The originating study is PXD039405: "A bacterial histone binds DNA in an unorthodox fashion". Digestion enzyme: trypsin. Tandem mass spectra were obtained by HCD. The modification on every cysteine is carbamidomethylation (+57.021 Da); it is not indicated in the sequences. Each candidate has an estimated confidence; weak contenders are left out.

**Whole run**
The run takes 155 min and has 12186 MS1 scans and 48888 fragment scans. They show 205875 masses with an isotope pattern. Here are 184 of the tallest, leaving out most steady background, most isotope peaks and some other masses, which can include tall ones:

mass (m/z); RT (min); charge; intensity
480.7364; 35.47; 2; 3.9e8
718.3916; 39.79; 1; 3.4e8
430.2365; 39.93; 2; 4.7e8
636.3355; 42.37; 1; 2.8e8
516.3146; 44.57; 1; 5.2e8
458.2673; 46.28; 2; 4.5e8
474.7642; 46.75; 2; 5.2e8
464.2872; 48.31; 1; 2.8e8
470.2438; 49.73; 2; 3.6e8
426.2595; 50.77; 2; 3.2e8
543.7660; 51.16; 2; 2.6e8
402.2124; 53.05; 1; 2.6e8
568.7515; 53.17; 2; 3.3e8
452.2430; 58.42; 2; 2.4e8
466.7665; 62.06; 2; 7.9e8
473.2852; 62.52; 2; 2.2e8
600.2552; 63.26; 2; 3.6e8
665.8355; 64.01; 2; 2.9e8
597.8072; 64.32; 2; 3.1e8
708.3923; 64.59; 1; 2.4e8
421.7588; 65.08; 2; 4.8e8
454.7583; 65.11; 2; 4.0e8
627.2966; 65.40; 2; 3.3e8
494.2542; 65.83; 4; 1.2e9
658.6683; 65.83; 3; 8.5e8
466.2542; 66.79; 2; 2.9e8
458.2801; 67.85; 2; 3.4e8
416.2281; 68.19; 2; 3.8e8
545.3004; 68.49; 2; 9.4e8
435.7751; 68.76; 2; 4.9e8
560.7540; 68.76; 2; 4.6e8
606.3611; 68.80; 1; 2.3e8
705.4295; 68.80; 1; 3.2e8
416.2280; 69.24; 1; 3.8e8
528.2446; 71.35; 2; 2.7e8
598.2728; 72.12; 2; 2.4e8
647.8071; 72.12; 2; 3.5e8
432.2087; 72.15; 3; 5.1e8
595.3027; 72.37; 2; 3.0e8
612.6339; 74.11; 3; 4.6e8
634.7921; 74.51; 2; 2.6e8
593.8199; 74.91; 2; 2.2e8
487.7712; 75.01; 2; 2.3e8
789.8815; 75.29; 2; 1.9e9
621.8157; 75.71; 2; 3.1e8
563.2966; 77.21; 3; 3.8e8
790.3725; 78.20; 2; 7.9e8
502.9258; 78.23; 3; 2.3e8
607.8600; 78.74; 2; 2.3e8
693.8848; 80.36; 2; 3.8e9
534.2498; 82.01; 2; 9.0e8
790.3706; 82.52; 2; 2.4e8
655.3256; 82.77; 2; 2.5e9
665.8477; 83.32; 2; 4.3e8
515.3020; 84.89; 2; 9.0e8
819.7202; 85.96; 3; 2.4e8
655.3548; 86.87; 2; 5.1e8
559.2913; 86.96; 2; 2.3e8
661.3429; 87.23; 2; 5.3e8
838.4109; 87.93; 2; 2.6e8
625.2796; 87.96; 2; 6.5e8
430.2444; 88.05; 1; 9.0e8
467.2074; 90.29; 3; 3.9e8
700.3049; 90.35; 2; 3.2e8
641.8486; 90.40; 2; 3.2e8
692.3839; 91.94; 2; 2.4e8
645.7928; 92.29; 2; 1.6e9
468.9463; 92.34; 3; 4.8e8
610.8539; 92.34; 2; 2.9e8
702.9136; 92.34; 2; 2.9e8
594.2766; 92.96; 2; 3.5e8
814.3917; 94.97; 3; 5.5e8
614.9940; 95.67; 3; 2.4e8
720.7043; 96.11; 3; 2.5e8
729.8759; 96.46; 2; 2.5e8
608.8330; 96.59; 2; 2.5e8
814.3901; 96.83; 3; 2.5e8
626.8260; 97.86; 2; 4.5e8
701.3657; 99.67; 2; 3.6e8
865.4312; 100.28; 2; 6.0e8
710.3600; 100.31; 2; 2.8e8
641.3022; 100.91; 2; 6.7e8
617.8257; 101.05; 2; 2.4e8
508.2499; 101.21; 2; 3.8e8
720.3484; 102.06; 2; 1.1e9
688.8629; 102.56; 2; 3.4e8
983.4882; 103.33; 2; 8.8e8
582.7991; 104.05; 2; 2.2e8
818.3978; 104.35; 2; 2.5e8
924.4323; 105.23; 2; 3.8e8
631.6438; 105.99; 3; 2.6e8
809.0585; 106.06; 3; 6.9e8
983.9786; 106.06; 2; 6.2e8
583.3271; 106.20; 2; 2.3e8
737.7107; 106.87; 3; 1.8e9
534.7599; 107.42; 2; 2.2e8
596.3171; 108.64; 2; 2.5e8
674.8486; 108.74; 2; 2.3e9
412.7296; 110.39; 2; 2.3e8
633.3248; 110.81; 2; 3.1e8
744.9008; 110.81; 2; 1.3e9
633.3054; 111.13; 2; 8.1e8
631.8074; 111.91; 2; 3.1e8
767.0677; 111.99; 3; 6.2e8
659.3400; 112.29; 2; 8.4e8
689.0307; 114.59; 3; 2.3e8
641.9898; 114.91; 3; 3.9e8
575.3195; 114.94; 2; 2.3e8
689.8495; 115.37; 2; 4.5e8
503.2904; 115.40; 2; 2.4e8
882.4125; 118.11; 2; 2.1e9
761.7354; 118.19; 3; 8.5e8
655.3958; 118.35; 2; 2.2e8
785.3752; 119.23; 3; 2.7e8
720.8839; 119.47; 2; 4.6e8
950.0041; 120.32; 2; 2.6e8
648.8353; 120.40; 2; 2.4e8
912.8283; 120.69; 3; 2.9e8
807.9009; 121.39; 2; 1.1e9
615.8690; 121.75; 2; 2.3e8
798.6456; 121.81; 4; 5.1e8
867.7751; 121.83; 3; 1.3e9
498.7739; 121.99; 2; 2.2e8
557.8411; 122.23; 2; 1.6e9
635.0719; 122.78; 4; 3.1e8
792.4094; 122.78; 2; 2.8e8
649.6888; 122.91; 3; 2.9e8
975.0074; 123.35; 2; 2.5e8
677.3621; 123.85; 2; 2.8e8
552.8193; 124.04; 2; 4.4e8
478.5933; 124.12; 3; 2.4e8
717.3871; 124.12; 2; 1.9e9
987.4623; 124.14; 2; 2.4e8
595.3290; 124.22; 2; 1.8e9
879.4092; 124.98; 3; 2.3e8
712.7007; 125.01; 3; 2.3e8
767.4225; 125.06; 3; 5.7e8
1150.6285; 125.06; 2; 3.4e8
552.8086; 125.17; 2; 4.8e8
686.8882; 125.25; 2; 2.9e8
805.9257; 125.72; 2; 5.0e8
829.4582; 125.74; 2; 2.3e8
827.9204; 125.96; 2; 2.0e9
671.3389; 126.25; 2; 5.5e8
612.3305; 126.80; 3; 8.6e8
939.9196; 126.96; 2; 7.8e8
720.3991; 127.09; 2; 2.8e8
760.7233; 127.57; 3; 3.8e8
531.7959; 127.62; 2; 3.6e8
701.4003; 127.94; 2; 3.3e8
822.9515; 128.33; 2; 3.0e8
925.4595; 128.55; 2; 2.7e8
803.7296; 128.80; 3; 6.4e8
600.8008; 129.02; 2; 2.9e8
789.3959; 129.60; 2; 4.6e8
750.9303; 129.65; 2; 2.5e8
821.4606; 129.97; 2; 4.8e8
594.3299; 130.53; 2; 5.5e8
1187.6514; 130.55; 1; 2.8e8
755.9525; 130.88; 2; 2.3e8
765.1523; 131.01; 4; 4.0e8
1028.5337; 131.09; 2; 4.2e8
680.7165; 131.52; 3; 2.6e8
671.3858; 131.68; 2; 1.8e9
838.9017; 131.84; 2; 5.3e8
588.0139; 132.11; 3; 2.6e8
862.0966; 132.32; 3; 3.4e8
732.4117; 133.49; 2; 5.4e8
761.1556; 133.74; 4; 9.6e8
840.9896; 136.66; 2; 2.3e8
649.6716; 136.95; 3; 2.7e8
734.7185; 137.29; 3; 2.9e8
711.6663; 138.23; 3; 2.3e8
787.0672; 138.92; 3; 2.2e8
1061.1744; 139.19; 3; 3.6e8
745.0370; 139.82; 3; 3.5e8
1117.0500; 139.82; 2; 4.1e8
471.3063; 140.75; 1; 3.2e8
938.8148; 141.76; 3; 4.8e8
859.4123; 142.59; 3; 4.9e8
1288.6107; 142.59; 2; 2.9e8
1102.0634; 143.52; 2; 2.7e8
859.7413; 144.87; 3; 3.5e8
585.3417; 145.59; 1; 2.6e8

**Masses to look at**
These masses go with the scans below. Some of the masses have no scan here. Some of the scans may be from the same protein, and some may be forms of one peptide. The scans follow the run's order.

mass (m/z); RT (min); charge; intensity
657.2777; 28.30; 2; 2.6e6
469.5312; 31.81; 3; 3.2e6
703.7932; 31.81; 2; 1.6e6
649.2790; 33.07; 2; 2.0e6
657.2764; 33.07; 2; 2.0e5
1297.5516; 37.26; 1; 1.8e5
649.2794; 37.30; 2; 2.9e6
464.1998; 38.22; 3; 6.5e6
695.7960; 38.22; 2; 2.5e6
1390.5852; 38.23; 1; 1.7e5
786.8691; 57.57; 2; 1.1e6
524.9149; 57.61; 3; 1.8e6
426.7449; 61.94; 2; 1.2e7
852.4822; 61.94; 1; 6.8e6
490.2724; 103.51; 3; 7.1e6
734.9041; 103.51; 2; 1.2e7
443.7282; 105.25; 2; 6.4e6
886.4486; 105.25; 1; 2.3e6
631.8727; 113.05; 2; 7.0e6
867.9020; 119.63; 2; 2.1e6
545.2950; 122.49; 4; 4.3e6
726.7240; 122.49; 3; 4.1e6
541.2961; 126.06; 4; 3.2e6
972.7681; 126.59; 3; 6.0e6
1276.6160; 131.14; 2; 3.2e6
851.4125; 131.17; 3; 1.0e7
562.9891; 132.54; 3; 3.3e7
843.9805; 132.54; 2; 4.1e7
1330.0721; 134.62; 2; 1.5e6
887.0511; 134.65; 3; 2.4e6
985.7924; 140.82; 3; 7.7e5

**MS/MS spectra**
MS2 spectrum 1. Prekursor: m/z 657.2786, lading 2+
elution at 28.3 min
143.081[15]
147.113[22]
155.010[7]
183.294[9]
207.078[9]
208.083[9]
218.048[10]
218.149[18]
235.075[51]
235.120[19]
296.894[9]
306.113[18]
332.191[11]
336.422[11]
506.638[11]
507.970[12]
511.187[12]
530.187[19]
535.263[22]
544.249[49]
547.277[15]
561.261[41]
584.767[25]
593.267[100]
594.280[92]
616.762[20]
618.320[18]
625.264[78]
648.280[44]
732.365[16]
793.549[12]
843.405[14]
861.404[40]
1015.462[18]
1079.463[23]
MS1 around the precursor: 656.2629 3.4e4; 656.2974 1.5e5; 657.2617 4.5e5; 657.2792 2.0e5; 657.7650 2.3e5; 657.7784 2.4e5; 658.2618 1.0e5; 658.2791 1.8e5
Peptide call: M[Oxidation]SAM[Oxidation]ENATNNAK [0.99]
Protein: ATP synthase gamma chain (atpG, Q6MGM6)
Peak identities: y1 at 147.113, a2 at 207.078, y2 at 218.149, b2 at 235.075, b3 at 306.113, y3 at 332.191, y5 at 547.277, y6 at 618.320, precursor-H2O++ at 648.280, y7 at 732.365, y8-H2O at 843.405, y8 at 861.404, y10 at 1079.463

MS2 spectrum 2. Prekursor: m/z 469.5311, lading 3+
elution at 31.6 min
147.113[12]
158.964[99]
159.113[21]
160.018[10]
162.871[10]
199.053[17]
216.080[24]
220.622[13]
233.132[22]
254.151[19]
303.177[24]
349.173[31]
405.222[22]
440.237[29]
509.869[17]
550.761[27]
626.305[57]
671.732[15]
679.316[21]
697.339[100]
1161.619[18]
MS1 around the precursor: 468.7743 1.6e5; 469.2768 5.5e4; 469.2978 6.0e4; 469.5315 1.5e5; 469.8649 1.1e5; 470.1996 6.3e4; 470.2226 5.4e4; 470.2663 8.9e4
Peptide call: CM[Oxidation]SESVAGEHGAR [0.90]
Protein: ATP synthase gamma chain (atpG, Q6MGM6)
Peak identities: y4++ at 220.622, y3 at 303.177, y7++ at 349.173, y4 at 440.237, y6 at 626.305, y7 at 697.339

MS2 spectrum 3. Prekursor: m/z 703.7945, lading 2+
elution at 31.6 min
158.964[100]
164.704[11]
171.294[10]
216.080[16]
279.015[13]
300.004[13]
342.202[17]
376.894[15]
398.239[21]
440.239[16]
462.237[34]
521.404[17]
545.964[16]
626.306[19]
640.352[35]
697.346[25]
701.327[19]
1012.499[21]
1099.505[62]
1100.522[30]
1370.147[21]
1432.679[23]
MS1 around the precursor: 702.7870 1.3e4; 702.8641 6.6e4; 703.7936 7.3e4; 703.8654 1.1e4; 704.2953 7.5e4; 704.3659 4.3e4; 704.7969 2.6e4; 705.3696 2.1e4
The same neutral mass as scan 2, in a different charge state and at about the same time. Shared peaks include scan 2's y4, y6 and y7.
Peptide call: CM[Oxidation]SESVAGEHGAR [0.90]
Protein: ATP synthase gamma chain (atpG, Q6MGM6)
Peak identities: y4 at 440.239, y6 at 626.306, y7 at 697.346, y10 at 1012.499, y11 at 1099.505

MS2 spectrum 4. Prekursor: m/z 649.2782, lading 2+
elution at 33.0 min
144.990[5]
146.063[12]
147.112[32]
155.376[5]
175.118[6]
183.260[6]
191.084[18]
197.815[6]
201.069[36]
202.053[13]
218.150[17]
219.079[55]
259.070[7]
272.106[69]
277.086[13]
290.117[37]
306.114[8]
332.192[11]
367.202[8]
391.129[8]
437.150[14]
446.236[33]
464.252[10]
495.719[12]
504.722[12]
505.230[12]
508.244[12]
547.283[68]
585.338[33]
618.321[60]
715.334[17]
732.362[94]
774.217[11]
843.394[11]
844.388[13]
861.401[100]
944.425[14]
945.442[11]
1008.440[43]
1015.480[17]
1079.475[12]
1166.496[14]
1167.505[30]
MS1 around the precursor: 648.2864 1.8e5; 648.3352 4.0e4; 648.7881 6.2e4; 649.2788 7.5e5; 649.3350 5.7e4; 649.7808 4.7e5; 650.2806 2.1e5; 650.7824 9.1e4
Compared with scan 1, the neutral mass is about 16.00 Da lighter. Recurring here: that scan's y1, y2, y3, y5, y6, y7, y8 and y10. Moved by the same mass: that scan's b2 to 219.079, b3 to 290.117.
Peptide call: MSAM[Oxidation]ENATNNAK [0.99]
Protein: ATP synthase gamma chain (atpG, Q6MGM6)
Peak identities: y1 at 147.112, a2 at 191.084, b2-H2O at 201.069, y2 at 218.150, b2 at 219.079, b3-H2O at 272.106, internal M[Oxidation]E at 277.086, b3 at 290.117, internal SAM[Oxidation] at 306.114, y3 at 332.192, internal M[Oxidation]EN at 391.129, b4 at 437.150, y4 at 446.236, y9-H2O++ at 495.719, y9++ at 504.722, y5 at 547.283, y6 at 618.321, y7-NH3 at 715.334, y7 at 732.362, y8-H2O at 843.394, y8 at 861.401, y9 at 1008.440, y10-CH4SO at 1015.480, y10 at 1079.475, y11 at 1166.496

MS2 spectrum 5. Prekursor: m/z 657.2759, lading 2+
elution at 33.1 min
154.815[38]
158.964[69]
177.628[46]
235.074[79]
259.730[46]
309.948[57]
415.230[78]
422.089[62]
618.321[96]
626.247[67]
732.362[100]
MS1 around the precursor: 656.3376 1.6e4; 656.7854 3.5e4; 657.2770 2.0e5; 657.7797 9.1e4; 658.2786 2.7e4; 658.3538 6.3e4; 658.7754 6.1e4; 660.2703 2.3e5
Same precursor as scan 1, but 5 min later. Recurring here: scan 1's b2, y6 and y7.
Peptide call: M[Oxidation]SAM[Oxidation]ENATNNAK [0.90]
Protein: ATP synthase gamma chain (atpG, Q6MGM6)
Peak identities: b2 at 235.074, y6 at 618.321, y7 at 732.362

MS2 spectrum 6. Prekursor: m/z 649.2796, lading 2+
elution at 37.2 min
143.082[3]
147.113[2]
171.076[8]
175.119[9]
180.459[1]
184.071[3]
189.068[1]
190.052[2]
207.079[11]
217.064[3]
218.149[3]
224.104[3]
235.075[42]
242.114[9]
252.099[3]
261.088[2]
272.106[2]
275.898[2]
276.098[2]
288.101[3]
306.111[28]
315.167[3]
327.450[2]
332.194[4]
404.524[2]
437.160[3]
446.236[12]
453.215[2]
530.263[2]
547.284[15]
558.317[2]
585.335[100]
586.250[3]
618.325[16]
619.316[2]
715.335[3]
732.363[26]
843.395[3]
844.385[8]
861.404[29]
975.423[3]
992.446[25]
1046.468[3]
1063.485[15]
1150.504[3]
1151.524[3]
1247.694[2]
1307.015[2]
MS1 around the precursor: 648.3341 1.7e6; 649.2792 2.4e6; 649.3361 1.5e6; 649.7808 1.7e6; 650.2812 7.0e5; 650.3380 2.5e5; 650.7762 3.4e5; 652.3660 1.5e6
The same precursor as scan 4, but 4 min later. A modification may sit on another residue here, which would move the fragments between the two sites. The peaks in common include scan 4's y1, y2, y3, y4, y5, y6, y7 and y8.
Peptide call: M[Oxidation]SAMENATNNAK [0.99]
Protein: ATP synthase gamma chain (atpG, Q6MGM6)
Peak identities: y1 at 147.113, b2-CH4SO at 171.076, a2 at 207.079, b2-H2O at 217.064, y2 at 218.149, b2 at 235.075, b3-CH4SO at 242.114, internal ME at 261.088, b3-H2O at 288.101, b3 at 306.111, y3-NH3 at 315.167, y3 at 332.194, y4 at 446.236, y5-NH3 at 530.263, y5 at 547.284, y6 at 618.325, y7-NH3 at 715.335, y7 at 732.363, y8-H2O at 843.395, y8-NH3 at 844.385, y8 at 861.404, y9-NH3 at 975.423, y9 at 992.446, y10-NH3 at 1046.468, y10 at 1063.485, y11 at 1150.504

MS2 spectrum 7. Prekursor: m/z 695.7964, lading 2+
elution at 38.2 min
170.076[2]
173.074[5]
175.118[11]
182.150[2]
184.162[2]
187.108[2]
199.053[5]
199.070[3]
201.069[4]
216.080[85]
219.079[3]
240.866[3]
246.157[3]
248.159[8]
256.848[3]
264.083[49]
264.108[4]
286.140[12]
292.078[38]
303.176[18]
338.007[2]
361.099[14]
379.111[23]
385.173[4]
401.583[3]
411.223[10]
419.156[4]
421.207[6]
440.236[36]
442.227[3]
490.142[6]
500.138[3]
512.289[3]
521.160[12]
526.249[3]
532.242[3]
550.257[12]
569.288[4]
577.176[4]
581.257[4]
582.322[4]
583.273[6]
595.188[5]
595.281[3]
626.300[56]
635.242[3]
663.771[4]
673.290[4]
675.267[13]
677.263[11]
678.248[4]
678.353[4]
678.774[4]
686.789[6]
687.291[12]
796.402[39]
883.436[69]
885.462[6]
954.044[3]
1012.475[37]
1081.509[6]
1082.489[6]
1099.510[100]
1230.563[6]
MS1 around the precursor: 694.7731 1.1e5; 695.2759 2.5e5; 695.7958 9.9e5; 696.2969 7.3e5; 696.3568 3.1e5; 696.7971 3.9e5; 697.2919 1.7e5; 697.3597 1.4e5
Relative to scan 2, this peptide measures about 15.99 Da lighter. Recurring here: scan 2's y3, y4 and y6.
Peptide call: CMSESVAGEHGAR [0.99]
Protein: ATP synthase gamma chain (atpG, Q6MGM6)
Peak identities: y1 at 175.118, internal SV at 187.108, internal MS-H2O at 201.069, internal MS at 219.079, y2 at 246.157, a2 at 264.083, b2 at 292.078, y3 at 303.176, b3-H2O at 361.099, b3 at 379.111, y4 at 440.236, y9++ at 442.227, b4-H2O at 490.142, y11++ at 550.257, y5 at 569.288, b5-H2O at 577.176, b5 at 595.188, y6 at 626.300, precursor-H2O++ at 686.789, precursor-NH3++ at 687.291, y8 at 796.402, y9 at 883.436, y10 at 1012.475, y11-H2O at 1081.509, y11-NH3 at 1082.489, y11 at 1099.510, y12 at 1230.563

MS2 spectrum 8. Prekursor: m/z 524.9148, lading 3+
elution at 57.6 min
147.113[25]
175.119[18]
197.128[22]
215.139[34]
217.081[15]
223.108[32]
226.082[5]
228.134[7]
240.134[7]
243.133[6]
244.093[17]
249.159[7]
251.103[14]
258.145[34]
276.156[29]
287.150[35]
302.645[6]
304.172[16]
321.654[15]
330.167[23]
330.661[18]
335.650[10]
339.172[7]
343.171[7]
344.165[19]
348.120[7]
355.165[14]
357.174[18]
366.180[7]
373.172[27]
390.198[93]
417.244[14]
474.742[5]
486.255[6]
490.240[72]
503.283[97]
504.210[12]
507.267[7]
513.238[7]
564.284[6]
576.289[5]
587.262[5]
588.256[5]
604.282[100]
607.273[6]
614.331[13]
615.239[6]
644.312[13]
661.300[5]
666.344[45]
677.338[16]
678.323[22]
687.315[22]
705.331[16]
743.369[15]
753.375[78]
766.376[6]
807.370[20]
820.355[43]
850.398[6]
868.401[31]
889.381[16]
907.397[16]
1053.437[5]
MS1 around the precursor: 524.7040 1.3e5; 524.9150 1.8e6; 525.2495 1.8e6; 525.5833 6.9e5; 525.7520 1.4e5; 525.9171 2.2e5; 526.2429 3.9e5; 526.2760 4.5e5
Peptide call: FRADNTDSYINEK [0.99]
Protein: Glycine--tRNA ligase (glyQS, Q6MNT9)
Peak identities: y1 at 147.113, internal TD at 217.081, internal SY-CO at 223.108, internal NE-H2O at 226.082, internal IN at 228.134, internal NE at 244.093, internal SY at 251.103, y2-H2O at 258.145, y2 at 276.156, b2-NH3 at 287.150, b5++ at 302.645, b2 at 304.172, internal RAD at 343.171, b6-H2O++ at 344.165, internal INE at 357.174, y3-NH3 at 373.172, y3 at 390.198, y4-NH3 at 486.255, b4 at 490.240, y4 at 503.283, a5 at 576.289, b5-NH3 at 587.262, b5 at 604.282, y5 at 666.344, a6 at 677.338, b6-H2O at 687.315, b6 at 705.331, y6 at 753.375, b7 at 820.355, y7-H2O at 850.398, y7 at 868.401, b8-H2O at 889.381, b8 at 907.397, b9-NH3 at 1053.437

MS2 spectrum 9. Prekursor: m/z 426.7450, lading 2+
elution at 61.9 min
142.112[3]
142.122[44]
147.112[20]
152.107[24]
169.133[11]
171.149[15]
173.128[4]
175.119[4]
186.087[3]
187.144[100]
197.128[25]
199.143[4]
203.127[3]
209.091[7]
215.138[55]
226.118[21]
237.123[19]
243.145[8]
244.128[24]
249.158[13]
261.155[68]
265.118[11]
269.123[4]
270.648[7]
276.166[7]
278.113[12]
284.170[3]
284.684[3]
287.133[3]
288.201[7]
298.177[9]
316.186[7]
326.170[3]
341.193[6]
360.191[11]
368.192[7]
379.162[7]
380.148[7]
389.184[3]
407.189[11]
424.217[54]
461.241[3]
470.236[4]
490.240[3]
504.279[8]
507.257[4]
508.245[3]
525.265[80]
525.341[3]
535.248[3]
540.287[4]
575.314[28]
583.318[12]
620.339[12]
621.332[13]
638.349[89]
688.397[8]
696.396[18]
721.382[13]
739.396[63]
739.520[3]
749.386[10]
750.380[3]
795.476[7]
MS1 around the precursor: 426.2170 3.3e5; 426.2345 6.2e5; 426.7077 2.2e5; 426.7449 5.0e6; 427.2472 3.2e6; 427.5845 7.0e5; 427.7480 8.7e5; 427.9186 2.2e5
Peptide call: LTLTYNK [0.99]
Protein: ATP synthase gamma chain (atpG, Q6MGM6)
Peak identities: y1 at 147.112, a2 at 187.144, b2-H2O at 197.128, b2 at 215.138, internal TY-CO at 237.123, y2-H2O at 243.145, y2-NH3 at 244.128, y2 at 261.155, internal TY at 265.118, internal YN at 278.113, internal TLT-H2O at 298.177, internal TLT at 316.186, internal TYN at 379.162, y3-NH3 at 407.189, y3 at 424.217, y4-H2O at 507.257, y4 at 525.265, y5-H2O at 620.339, y5 at 638.349, y6-H2O at 721.382, y6 at 739.396

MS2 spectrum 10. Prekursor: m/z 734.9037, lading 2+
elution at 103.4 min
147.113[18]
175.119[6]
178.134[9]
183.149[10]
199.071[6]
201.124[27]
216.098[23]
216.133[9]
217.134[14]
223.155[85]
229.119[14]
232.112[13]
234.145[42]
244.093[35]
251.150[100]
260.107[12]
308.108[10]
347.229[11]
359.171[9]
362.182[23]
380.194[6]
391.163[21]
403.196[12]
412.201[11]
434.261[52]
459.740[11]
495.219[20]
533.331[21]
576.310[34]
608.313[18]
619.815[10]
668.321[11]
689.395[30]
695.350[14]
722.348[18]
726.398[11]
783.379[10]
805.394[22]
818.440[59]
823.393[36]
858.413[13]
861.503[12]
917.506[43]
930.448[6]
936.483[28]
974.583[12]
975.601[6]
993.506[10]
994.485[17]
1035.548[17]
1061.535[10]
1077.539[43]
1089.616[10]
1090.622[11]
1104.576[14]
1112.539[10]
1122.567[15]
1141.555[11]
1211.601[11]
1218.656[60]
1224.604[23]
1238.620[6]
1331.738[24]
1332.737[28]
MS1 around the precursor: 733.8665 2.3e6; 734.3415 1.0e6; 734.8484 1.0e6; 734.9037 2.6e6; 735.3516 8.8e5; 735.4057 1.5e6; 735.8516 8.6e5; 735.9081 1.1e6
Peptide call: HLEDLNTLVSLSK [0.99]
Protein: Glycine--tRNA ligase (glyQS, Q6MNT9)
Peak identities: y1 at 147.113, internal SL at 201.124, internal NT at 216.098, y2-H2O at 216.133, a2 at 223.155, internal DL at 229.119, y2 at 234.145, b2 at 251.150, y3 at 347.229, b3-H2O at 362.182, b3 at 380.194, b7-H2O++ at 403.196, b7++ at 412.201, y4 at 434.261, b8-H2O++ at 459.740, b4 at 495.219, y5 at 533.331, b5 at 608.313, b6 at 722.348, precursor-NH3++ at 726.398, b7-H2O at 805.394, b7 at 823.393, y8 at 861.503, b8 at 936.483, y9 at 974.583, b9 at 1035.548, y10 at 1089.616, y10 isotope at 1090.622, b10-H2O at 1104.576, b10 at 1122.567, y11 at 1218.656, y12 at 1331.738, y12 isotope at 1332.737
Likely also present: NEFCVEISVNTR (2+, m/z 734.35): y1 at 175.119, b2 at 244.093, b3 at 391.163, y5 at 576.310, y6 at 689.395, y7 at 818.440, y8 at 917.506, y9 at 1077.539, y10 at 1224.604

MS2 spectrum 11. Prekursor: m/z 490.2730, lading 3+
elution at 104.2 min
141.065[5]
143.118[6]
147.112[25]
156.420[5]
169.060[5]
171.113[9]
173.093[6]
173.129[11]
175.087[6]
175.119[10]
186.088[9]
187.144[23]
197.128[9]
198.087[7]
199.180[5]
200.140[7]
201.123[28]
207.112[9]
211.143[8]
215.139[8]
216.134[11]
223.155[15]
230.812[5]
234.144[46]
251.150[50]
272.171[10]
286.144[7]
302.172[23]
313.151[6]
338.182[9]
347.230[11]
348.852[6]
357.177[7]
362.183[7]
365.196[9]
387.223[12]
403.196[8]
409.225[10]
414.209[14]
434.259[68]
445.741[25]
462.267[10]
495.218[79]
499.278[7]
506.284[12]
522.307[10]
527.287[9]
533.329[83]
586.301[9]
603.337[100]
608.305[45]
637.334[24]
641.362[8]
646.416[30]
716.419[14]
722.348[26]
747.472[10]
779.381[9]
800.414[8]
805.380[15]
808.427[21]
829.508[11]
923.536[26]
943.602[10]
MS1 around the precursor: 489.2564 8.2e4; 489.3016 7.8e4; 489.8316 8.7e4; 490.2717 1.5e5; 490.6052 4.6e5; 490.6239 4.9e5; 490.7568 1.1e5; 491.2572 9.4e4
The same neutral mass as scan 10, in a different charge state. The peaks in common include that scan's b4, b5, b6, y1, y2, y3, y4 and y5.
Peptide call: HLEDLNTLVSLSK [0.99]
Protein: Glycine--tRNA ligase (glyQS, Q6MNT9)
Peak identities: y1 at 147.112, internal SL-CO at 173.129, internal TL-CO at 187.144, internal TL-H2O at 197.128, internal SL at 201.123, internal TL at 215.139, y2-H2O at 216.134, a2 at 223.155, y2 at 234.144, b2 at 251.150, y3 at 347.230, b3-H2O at 362.183, internal VSLS at 387.223, b7-H2O++ at 403.196, y4 at 434.259, b4 at 495.218, y5 at 533.329, b5 at 608.305, y6 at 646.416, b6 at 722.348, y7 at 747.472, b7-H2O at 805.380

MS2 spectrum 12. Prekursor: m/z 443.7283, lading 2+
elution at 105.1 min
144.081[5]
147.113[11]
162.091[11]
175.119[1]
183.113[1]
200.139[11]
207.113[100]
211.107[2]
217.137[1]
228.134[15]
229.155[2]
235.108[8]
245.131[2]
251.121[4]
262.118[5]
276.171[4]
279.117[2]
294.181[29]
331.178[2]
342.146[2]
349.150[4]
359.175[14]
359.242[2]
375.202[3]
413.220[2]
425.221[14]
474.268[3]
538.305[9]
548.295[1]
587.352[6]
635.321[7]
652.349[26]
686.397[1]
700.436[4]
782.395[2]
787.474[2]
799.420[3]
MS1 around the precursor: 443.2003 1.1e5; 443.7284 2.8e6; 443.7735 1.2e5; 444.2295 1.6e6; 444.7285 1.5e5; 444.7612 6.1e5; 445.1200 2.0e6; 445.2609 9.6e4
Peptide call: SFNLMFK [0.99]
Protein: Glycine--tRNA ligase (glyQS, Q6MNT9)
Peak identities: y1 at 147.113, internal NL-CO at 200.139, a2 at 207.113, internal LM-CO at 217.137, internal NL at 228.134, b2 at 235.108, internal LM at 245.131, internal MF-CO at 251.121, internal FN at 262.118, y2-H2O at 276.171, internal MF at 279.117, y2 at 294.181, b3 at 349.150, internal NLM at 359.175, internal FNL at 375.202, y3 at 425.221, y4 at 538.305, y5-NH3 at 635.321, y5 at 652.349, y6-NH3 at 782.395, y6 at 799.420

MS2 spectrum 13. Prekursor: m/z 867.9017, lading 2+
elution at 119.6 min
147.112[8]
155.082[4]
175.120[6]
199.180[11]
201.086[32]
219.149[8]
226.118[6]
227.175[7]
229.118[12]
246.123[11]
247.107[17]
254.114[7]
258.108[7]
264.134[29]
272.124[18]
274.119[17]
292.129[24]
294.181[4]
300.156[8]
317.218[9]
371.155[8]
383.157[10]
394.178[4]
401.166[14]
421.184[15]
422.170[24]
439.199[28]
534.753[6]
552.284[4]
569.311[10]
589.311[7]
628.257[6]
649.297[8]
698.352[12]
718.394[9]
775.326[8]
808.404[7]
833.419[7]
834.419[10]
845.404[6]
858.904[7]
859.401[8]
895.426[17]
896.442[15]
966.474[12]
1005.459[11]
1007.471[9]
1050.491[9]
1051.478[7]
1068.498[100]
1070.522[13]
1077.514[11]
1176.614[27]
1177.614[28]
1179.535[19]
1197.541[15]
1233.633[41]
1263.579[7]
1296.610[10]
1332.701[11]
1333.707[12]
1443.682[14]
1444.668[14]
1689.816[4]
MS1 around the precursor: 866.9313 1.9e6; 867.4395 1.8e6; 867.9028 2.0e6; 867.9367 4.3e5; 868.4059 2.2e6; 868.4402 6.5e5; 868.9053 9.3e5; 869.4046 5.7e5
Peptide call: QYFVEPGTDEQFFK [0.99]
Protein: Glycine--tRNA ligase (glyQS, Q6MNT9)
Peak identities: y1 at 147.112, internal PG at 155.082, internal VE at 229.118, internal EQ at 258.108, a2 at 264.134, b2-H2O at 274.119, b2 at 292.129, y2 at 294.181, internal PGTD at 371.155, b3-H2O at 421.184, b3-NH3 at 422.170, b3 at 439.199, y9++ at 534.753, y4-NH3 at 552.284, y4 at 569.311, internal PGTDEQ at 628.257, b5-H2O at 649.297, y5 at 698.352, precursor-H2O++ at 858.904, precursor-H2O++ isotope at 859.401, y9-H2O at 1050.491, y9-NH3 at 1051.478, y9 at 1068.498, y10-H2O at 1179.535, y10 at 1197.541, y11 at 1296.610, y12 at 1443.682

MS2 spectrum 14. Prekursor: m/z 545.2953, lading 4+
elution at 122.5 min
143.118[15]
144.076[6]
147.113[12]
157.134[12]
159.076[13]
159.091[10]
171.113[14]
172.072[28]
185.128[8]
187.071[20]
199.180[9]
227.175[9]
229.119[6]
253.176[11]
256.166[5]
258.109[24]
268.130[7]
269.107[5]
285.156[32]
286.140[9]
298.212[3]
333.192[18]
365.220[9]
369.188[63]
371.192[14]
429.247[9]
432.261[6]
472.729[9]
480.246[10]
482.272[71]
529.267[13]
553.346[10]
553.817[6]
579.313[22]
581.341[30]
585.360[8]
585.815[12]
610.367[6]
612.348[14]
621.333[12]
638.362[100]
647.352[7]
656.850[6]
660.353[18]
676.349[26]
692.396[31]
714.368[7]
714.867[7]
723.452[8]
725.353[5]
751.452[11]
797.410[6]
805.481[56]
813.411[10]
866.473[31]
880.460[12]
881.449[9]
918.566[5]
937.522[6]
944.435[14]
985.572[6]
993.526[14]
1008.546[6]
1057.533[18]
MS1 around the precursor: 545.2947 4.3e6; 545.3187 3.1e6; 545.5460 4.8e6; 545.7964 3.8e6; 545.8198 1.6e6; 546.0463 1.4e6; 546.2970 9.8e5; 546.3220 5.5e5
Peptide call: RPDIVGLDAAILMHPM[Oxidation]VWK [0.70] or RPDIVGLDAAILM[Oxidation]HPMVWK [0.30]
Same sequence; the site is what is uncertain.
Protein: Glycine--tRNA ligase (glyQS, Q6MNT9)
Peak identities (first sequence): internal GL-CO at 143.118, y1 at 147.113, internal AI-CO at 157.134, internal DA-CO at 159.076, imm(W) at 159.091, internal GL at 171.113, internal AI at 185.128, internal DA at 187.071, internal IL-CO at 199.180, internal IL at 227.175, internal DI at 229.119, internal AAI at 256.166, internal DAA at 258.109, internal MH at 269.107, internal GLD at 286.140, internal AIL at 298.212, y2 at 333.192, b3 at 369.188, internal LDAA at 371.192, y3 at 432.261, y7++ at 472.729, b4 at 482.272, y8++ at 529.267, a5 at 553.346, y9-CH4SO++ at 553.817, b5 at 581.341, y9++ at 585.815, a6 at 610.367, y5-CH4SO at 612.348, y10++ at 621.333, b6 at 638.362, y11++ at 656.850, y5 at 676.349, y12++ at 714.368, y12++ isotope at 714.867, a7 at 723.452, b7 at 751.452, y6 at 813.411, b8 at 866.473, b9 at 937.522, b10 at 1008.546, y8 at 1057.533

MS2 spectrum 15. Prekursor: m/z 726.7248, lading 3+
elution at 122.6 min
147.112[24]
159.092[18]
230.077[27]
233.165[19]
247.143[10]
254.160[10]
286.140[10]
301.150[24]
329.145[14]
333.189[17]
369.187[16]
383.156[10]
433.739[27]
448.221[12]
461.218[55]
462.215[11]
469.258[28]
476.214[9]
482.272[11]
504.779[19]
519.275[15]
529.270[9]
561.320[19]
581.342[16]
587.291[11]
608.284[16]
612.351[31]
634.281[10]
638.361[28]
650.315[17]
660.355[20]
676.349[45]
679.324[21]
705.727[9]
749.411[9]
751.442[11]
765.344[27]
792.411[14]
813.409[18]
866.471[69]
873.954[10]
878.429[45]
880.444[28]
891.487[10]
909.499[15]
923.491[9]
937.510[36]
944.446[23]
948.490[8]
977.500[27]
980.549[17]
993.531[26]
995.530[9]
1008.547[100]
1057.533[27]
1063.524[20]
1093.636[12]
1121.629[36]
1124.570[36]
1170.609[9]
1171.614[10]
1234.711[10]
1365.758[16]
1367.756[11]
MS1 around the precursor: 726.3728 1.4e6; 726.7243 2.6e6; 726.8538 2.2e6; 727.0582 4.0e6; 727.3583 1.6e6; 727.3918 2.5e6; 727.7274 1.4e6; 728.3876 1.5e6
Peptide call: RPDIVGLDAAILMHPM[Oxidation]VWK [0.99]
Protein: Glycine--tRNA ligase (glyQS, Q6MNT9)
Peak identities: y1 at 147.112, imm(W) at 159.092, b2 at 254.160, internal GLD at 286.140, y2 at 333.189, b3 at 369.187, b8++ at 433.739, b9++ at 469.258, b4 at 482.272, b10++ at 504.779, y8++ at 529.270, b11++ at 561.320, b5 at 581.342, y5-CH4SO at 612.351, b6 at 638.361, y5 at 676.349, y6-CH4SO at 749.411, b7 at 751.442, y6 at 813.409, b8 at 866.471, b16++ at 873.954, y7-CH4SO at 880.444, b17++ at 923.491, b9 at 937.510, y7 at 944.446, a10 at 980.549, y8-CH4SO at 993.531, b10 at 1008.547, y8 at 1057.533, a11 at 1093.636, b11 at 1121.629, y9 at 1170.609, y9 isotope at 1171.614, b12 at 1234.711, b13 at 1365.758

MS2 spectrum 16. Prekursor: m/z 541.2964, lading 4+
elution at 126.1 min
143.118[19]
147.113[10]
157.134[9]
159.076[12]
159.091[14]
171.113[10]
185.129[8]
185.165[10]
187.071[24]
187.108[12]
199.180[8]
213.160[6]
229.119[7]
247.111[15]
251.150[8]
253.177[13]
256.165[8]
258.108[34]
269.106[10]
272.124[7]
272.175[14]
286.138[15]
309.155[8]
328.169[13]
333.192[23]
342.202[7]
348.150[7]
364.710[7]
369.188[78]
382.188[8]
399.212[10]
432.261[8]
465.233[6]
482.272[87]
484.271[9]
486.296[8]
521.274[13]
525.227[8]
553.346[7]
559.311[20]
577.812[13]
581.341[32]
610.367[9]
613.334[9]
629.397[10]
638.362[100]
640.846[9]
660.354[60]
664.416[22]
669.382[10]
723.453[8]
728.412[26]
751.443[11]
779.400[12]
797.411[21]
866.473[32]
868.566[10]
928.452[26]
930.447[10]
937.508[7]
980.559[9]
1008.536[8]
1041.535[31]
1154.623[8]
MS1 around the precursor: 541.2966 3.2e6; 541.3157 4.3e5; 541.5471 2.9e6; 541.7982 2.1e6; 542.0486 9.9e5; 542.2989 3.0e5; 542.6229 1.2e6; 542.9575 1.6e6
Relative to scan 15, the neutral mass is about 16.00 Da lighter. Shared peaks include that scan's b4, b5, b6, b7, b8, b9, y1 and y2. Shifted by that mass, divided by the ion's charge: that scan's y5 to 660.354, y6 to 797.411, y7 to 928.452, y8 to 1041.535, y8++ to 521.274.
Peptide call: RPDIVGLDAAILMHPMVWK [0.99]
Protein: Glycine--tRNA ligase (glyQS, Q6MNT9)
Peak identities: internal GL-CO at 143.118, y1 at 147.113, internal AI-CO at 157.134, internal DA-CO at 159.076, imm(W) at 159.091, internal GL at 171.113, internal AI at 185.129, internal IV-CO at 185.165, internal DA at 187.071, internal IV at 213.160, internal DI at 229.119, internal AAI at 256.165, internal DAA at 258.108, internal MH at 269.106, internal GLD at 286.138, internal PMV at 328.169, y2 at 333.192, b3 at 369.188, internal LMH at 382.188, y6++ at 399.212, y3 at 432.261, b4 at 482.272, y8++ at 521.274, a5 at 553.346, y9++ at 577.812, b5 at 581.341, a6 at 610.367, y10++ at 613.334, b6 at 638.362, y5 at 660.354, a7 at 723.453, b7 at 751.443, y6 at 797.411, b8 at 866.473, y7 at 928.452, b9 at 937.508, y8 at 1041.535, y9 at 1154.623

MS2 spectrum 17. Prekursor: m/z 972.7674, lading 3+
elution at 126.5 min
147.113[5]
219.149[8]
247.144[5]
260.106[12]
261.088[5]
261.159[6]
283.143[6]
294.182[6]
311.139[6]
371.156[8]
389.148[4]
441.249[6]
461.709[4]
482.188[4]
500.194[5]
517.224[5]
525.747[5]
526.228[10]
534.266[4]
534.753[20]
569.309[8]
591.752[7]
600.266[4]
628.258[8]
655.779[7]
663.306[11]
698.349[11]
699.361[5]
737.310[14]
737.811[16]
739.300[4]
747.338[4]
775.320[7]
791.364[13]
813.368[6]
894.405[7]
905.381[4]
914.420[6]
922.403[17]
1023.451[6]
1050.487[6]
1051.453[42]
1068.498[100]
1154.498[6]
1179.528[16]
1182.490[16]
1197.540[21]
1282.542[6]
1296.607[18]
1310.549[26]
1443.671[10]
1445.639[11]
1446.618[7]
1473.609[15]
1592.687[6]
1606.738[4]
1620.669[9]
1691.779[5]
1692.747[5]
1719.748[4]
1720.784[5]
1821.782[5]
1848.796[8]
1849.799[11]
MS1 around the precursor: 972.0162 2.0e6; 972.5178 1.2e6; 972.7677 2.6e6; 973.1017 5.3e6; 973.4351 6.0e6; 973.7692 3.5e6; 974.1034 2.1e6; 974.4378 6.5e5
Relative to scan 13, this peptide measures about 1181.49 Da heavier. The peaks in common include that scan's y2, y4, y5, y9, y9++, y10, y11 and y12. Shifted by that mass: scan 13's b2 to 1473.609 (b11 here), b3 to 1620.669 (b12 here).
Peptide call: TREFEQMEMQYFVEPGTDEQFFK [0.99]
Protein: Glycine--tRNA ligase (glyQS, Q6MNT9)
Peak identities: y1 at 147.113, internal FV-CO at 219.149, internal FV at 247.144, internal QM at 260.106, internal ME at 261.088, internal YF-CO at 283.143, y2 at 294.182, internal YF at 311.139, internal PGTD at 371.156, internal EQM at 389.148, y3 at 441.249, b7++ at 461.709, b8-H2O++ at 517.224, y9-H2O++ at 525.747, b8++ at 526.228, b4 at 534.266, y9++ at 534.753, y4 at 569.309, b9++ at 591.752, internal PGTDEQ at 628.258, b10++ at 655.779, b5 at 663.306, y5 at 698.349, b11++ at 737.310, b11++ isotope at 737.811, b6 at 791.364, y6 at 813.368, b7-NH3 at 905.381, y7 at 914.420, b7 at 922.403, a8 at 1023.451, y9-H2O at 1050.487, b8 at 1051.453, y9 at 1068.498, a9 at 1154.498, y10-H2O at 1179.528, b9 at 1182.490, y10 at 1197.540, y11 at 1296.607, b10 at 1310.549, y12 at 1443.671, b11 at 1473.609, a12 at 1592.687, y13 at 1606.738, b12 at 1620.669, b13 at 1719.748, b14 at 1848.796, b14 isotope at 1849.799

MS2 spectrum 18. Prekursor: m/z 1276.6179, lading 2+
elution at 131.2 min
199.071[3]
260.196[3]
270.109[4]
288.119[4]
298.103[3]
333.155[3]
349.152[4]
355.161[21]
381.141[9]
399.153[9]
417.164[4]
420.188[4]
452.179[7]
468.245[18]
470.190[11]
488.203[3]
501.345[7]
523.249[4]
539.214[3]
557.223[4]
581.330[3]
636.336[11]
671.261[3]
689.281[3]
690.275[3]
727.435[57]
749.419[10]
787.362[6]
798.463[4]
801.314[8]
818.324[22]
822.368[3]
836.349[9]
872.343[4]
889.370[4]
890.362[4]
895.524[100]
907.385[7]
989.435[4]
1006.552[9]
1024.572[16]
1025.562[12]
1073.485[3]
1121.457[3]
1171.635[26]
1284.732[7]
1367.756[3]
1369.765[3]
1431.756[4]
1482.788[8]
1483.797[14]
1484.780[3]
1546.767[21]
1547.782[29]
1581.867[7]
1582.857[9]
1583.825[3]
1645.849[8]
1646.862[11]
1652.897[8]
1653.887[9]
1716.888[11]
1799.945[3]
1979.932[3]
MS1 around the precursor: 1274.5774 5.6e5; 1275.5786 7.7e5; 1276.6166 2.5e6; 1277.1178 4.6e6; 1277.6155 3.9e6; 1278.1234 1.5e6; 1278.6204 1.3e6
Peptide call: EADTASNFAVDM[Oxidation]IFEPAPEQIIK [0.99]
Protein: ATP synthase gamma chain (atpG, Q6MGM6)
Peak identities: y2 at 260.196, a3 at 288.119, b3-H2O at 298.103, internal NFA at 333.155, internal SNF at 349.152, internal PEQ at 355.161, b4-H2O at 399.153, b4 at 417.164, internal ASNF at 420.188, internal PEQI at 468.245, b5-H2O at 470.190, b5 at 488.203, y4 at 501.345, internal PAPEQ at 523.249, b6-H2O at 557.223, internal PEQII at 581.330, internal PAPEQI at 636.336, b7-H2O at 671.261, b7 at 689.281, y6 at 727.435, y7 at 798.463, b8-H2O at 818.324, b8 at 836.349, b9-H2O at 889.370, b9-NH3 at 890.362, y8 at 895.524, b9 at 907.385, b10-NH3 at 989.435, y9-H2O at 1006.552, y9 at 1024.572, b11 at 1121.457, y10 at 1171.635, y11 at 1284.732, y12-CH4SO at 1367.756, y12 at 1431.756, y13-CH4SO at 1482.788, y13-CH4SO isotope at 1483.797, y13 at 1546.767, y13 isotope at 1547.782, y14 at 1645.849, y14 isotope at 1646.862, y15-CH4SO at 1652.897, y15-CH4SO isotope at 1653.887, y15 at 1716.888

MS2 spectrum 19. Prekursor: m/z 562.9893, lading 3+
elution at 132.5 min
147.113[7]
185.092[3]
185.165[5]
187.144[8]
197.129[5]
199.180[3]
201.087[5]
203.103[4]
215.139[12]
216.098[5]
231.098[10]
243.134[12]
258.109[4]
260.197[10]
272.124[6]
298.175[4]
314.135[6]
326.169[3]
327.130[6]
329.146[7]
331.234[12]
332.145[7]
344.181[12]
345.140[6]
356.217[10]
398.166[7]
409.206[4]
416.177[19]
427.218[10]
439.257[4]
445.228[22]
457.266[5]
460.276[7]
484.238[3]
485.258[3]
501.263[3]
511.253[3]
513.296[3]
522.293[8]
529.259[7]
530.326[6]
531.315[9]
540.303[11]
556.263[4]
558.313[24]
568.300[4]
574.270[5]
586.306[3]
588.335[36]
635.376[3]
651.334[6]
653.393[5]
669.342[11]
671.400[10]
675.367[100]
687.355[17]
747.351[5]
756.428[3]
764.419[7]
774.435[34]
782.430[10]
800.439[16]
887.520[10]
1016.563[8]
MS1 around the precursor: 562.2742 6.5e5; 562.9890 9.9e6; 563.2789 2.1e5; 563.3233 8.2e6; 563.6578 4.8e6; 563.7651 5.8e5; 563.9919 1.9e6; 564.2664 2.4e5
Peptide call: ITTELIEIVSGAEALK [0.99]
Protein: ATP synthase gamma chain (atpG, Q6MGM6)
Peak identities: y1 at 147.113, internal TT-H2O at 185.092, a2 at 187.144, b2-H2O at 197.129, internal AE at 201.087, internal TT at 203.103, b2 at 215.139, internal SGA at 216.098, internal TE at 231.098, internal EL at 243.134, internal GAE at 258.109, y2 at 260.197, internal AEA at 272.124, b3-H2O at 298.175, internal TTE-H2O at 314.135, internal TEL-H2O at 326.169, internal GAEA at 329.146, y3 at 331.234, internal TTE at 332.145, internal TEL at 344.181, internal SGAE at 345.140, internal ELI at 356.217, b4-H2O at 427.218, b4 at 445.228, internal TELI at 457.266, y4 at 460.276, internal ELIE at 485.258, y5 at 531.315, b5-H2O at 540.303, b5 at 558.313, y6 at 588.335, b6-H2O at 653.393, b6 at 671.400, y7 at 675.367, y8-H2O at 756.428, y8 at 774.435, b7-H2O at 782.430, b7 at 800.439, y9 at 887.520, y10 at 1016.563

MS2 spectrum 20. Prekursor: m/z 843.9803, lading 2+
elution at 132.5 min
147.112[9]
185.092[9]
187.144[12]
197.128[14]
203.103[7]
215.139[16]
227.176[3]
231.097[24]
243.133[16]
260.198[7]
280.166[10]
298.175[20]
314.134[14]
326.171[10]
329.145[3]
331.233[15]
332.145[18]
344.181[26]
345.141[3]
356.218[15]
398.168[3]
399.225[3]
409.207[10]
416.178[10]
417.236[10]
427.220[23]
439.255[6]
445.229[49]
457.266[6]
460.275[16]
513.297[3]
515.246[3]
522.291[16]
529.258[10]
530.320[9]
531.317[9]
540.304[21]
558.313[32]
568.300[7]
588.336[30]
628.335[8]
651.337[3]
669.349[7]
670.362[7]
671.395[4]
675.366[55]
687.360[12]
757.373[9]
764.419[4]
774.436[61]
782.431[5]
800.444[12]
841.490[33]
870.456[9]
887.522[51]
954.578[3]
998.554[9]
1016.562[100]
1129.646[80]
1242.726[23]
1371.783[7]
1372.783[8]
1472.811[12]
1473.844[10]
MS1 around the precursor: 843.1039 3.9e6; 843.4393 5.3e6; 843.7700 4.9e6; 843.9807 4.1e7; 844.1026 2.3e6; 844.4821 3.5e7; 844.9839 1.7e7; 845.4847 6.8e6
The same neutral mass as scan 19, at another charge and at about the same time. Shared peaks include that scan's y3, y4, y5, y6, y7, y8, y9 and y10.
Peptide call: ITTELIEIVSGAEALK [0.99]
Protein: ATP synthase gamma chain (atpG, Q6MGM6)
Peak identities: y1 at 147.112, internal TT-H2O at 185.092, a2 at 187.144, b2-H2O at 197.128, internal TT at 203.103, b2 at 215.139, internal LI at 227.176, internal TE at 231.097, internal EL at 243.133, y2 at 260.198, b3-H2O at 298.175, internal TTE-H2O at 314.134, internal TEL-H2O at 326.171, internal GAEA at 329.145, y3 at 331.233, internal TTE at 332.145, internal TEL at 344.181, internal SGAE at 345.141, internal ELI at 356.218, a4 at 417.236, b4-H2O at 427.220, b4 at 445.229, internal TELI at 457.266, y4 at 460.275, y5-H2O at 513.297, a5 at 530.320, y5 at 531.317, b5-H2O at 540.304, b5 at 558.313, y6 at 588.336, b6 at 671.395, y7 at 675.366, y8 at 774.436, b7-H2O at 782.431, b7 at 800.444, y9 at 887.522, y10-H2O at 998.554, y10 at 1016.562, y11 at 1129.646, y12 at 1242.726, y13 at 1371.783, y13 isotope at 1372.783, y14 at 1472.811

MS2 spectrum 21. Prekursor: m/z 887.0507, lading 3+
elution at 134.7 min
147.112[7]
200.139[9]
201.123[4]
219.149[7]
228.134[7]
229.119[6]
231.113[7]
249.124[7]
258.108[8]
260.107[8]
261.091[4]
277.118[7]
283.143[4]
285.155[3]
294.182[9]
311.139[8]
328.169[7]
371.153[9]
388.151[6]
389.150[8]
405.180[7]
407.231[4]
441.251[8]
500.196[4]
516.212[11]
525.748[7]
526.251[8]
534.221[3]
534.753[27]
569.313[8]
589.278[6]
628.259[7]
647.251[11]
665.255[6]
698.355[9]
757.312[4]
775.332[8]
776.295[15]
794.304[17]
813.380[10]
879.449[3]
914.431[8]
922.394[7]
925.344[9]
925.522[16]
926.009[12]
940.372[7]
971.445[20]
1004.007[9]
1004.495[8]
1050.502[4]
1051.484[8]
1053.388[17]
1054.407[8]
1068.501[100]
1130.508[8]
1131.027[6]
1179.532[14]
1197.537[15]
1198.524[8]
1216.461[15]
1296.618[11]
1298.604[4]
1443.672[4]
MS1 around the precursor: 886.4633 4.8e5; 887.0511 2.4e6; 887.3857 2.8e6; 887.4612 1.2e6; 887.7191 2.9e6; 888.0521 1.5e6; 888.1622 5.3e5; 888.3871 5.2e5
Against scan 17, the neutral mass is about 257.15 Da lighter. Shared peaks include scan 17's y5, y6, y7, y9, y9++, y10, y11 and y12. Shifted by that mass: that scan's b4 to 277.118 (b2 here), b6 to 534.221 (b4 here), b7 to 665.255 (b5 here), b8 to 794.304 (b6 here), b9 to 925.344 (b7 here).
Peptide call: EFEQMEMQYFVEPGTDEQFFK [0.99]
Protein: Glycine--tRNA ligase (glyQS, Q6MNT9)
Peak identities: y1 at 147.112, internal VE-CO at 201.123, internal VE at 229.119, a2 at 249.124, internal EQ at 258.108, internal QM at 260.107, internal ME at 261.091, b2 at 277.118, internal YF-CO at 283.143, y4++ at 285.155, y2 at 294.182, internal YF at 311.139, b3-H2O at 388.151, internal EQM at 389.150, internal FEQ at 405.180, y3 at 441.251, internal PGTDE at 500.196, b4-H2O at 516.212, y9-H2O++ at 525.748, y9-H2O++ isotope at 526.251, b4 at 534.221, y9++ at 534.753, y4 at 569.313, internal PGTDEQ at 628.259, b5-H2O at 647.251, b5 at 665.255, y5 at 698.355, b6-H2O at 776.295, b6 at 794.304, y6 at 813.380, y7 at 914.431, b7 at 925.344, y8 at 971.445, y9-H2O at 1050.502, y9-NH3 at 1051.484, b8 at 1053.388, y9 at 1068.501, y10-H2O at 1179.532, y10 at 1197.537, b9 at 1216.461, y11 at 1296.618, y12 at 1443.672

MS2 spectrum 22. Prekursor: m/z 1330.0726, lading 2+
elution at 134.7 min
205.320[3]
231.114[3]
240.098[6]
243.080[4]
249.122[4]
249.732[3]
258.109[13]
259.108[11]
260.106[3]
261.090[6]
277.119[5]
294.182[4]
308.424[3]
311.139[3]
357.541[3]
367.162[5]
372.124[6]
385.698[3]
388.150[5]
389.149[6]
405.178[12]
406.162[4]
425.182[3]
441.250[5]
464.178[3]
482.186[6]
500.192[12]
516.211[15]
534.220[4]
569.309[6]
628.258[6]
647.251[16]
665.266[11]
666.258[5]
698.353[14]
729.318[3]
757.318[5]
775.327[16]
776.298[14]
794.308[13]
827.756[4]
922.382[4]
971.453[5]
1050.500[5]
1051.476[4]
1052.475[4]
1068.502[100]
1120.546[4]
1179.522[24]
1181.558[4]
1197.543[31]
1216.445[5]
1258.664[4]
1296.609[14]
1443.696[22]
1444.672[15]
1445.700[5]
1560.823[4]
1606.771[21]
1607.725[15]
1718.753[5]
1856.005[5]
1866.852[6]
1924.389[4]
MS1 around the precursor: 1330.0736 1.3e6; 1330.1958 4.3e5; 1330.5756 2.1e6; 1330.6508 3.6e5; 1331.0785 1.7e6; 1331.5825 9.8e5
The same neutral mass as scan 21, in a different charge state and at about the same time. The peaks in common include that scan's y3, y4, y5, y8, y9, y10, y11 and y12.
Peptide call: EFEQMEMQYFVEPGTDEQFFK [0.99]
Protein: Glycine--tRNA ligase (glyQS, Q6MNT9)
Peak identities: internal EQ-H2O at 240.098, internal ME-H2O at 243.080, a2 at 249.122, internal EQ at 258.109, b2-H2O at 259.108, internal QM at 260.106, internal ME at 261.090, b2 at 277.119, y2 at 294.182, internal YF at 311.139, b3-H2O at 388.150, internal EQM at 389.149, internal FEQ at 405.178, b3 at 406.162, y3 at 441.250, b4-H2O at 516.211, b4 at 534.220, y4 at 569.309, internal PGTDEQ at 628.258, b5-H2O at 647.251, b5 at 665.266, y5 at 698.353, b6-H2O at 776.298, b6 at 794.308, y8 at 971.453, y9-H2O at 1050.500, y9-NH3 at 1051.476, y9-NH3 isotope at 1052.475, y9 at 1068.502, y10-H2O at 1179.522, y10 at 1197.543, y11 at 1296.609, y12 at 1443.696

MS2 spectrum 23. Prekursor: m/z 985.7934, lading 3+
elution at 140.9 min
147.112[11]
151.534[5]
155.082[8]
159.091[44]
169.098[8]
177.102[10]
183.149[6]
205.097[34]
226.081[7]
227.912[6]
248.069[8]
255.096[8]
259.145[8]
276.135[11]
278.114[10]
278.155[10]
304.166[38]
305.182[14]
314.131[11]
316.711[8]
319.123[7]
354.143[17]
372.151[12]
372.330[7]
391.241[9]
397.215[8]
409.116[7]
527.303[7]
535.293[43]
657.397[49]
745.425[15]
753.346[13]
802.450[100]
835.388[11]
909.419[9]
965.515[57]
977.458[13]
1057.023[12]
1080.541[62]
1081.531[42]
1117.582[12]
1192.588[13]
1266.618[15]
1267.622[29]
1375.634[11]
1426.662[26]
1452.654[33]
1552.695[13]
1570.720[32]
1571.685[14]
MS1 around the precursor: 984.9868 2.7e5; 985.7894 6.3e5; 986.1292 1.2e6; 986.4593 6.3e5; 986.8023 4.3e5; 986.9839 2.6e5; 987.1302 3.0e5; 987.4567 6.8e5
Peptide call: GFVFQSSEIYGGLGSCWDYGPLGSLMK [0.99]
Protein: Glycine--tRNA ligase (glyQS, Q6MNT9)
Peak identities: y1 at 147.112, internal GP at 155.082, imm(W) at 159.091, a2 at 177.102, b2 at 205.097, internal SC at 248.069, y5-H2O++ at 259.145, internal FQ at 276.135, internal YGG at 278.114, y2 at 278.155, b3 at 304.166, y3 at 391.241, y5 at 535.293, y7 at 745.425, b7 at 753.346, y8 at 802.450, y9 at 965.515, b9-H2O at 977.458, y10 at 1080.541, y11 at 1266.618, y12 at 1426.662, y14-H2O at 1552.695, y14 at 1570.720

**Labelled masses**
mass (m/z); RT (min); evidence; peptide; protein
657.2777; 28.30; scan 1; M[Oxidation]SAM[Oxidation]ENATNNAK; atpG
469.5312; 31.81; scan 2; CM[Oxidation]SESVAGEHGAR; atpG
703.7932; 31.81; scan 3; CM[Oxidation]SESVAGEHGAR; atpG
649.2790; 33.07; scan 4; MSAM[Oxidation]ENATNNAK; atpG
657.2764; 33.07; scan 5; M[Oxidation]SAM[Oxidation]ENATNNAK; atpG
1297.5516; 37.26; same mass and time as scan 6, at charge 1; M[Oxidation]SAMENATNNAK; atpG
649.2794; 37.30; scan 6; M[Oxidation]SAMENATNNAK; atpG
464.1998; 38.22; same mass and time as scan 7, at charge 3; CMSESVAGEHGAR; atpG
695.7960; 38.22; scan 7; CMSESVAGEHGAR; atpG
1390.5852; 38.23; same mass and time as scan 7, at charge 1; CMSESVAGEHGAR; atpG
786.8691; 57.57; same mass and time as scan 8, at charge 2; FRADNTDSYINEK; glyQS
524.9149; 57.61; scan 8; FRADNTDSYINEK; glyQS
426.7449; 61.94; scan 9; LTLTYNK; atpG
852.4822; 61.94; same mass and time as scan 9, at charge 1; LTLTYNK; atpG
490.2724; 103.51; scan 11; HLEDLNTLVSLSK; glyQS
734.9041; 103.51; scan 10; HLEDLNTLVSLSK; glyQS
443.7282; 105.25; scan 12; SFNLMFK; glyQS
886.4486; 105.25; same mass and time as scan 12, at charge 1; SFNLMFK; glyQS
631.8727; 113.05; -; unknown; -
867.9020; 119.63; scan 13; QYFVEPGTDEQFFK; glyQS
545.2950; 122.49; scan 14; RPDIVGLDAAILMHPM[Oxidation]VWK (site uncertain); glyQS
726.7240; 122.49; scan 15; RPDIVGLDAAILMHPM[Oxidation]VWK; glyQS
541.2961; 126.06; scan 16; RPDIVGLDAAILMHPMVWK; glyQS
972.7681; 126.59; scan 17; TREFEQMEMQYFVEPGTDEQFFK; glyQS
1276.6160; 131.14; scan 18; EADTASNFAVDM[Oxidation]IFEPAPEQIIK; atpG
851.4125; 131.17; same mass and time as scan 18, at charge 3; EADTASNFAVDM[Oxidation]IFEPAPEQIIK; atpG
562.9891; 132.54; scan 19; ITTELIEIVSGAEALK; atpG
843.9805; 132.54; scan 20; ITTELIEIVSGAEALK; atpG
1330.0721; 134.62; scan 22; EFEQMEMQYFVEPGTDEQFFK; glyQS
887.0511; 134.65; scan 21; EFEQMEMQYFVEPGTDEQFFK; glyQS
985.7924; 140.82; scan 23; GFVFQSSEIYGGLGSCWDYGPLGSLMK; glyQS

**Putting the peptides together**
- Scans 1, 2, 3, 4, 5, 6, 7, 9, 18, 19 and 20: 5 peptides of ATP synthase gamma chain (atpG, Q6MGM6). These scans cover residues 201-223, 237-261, 267-273 and 279-294 of its 295 residues.
- Scans 8, 10, 11, 12, 13, 14, 15, 16, 17, 21, 22 and 23: 8 peptides of Glycine--tRNA ligase (glyQS, Q6MNT9). These scans cover residues 5-17, 20-46, 60-78, 100-112, 127-133 and 195-217 of its 446 residues.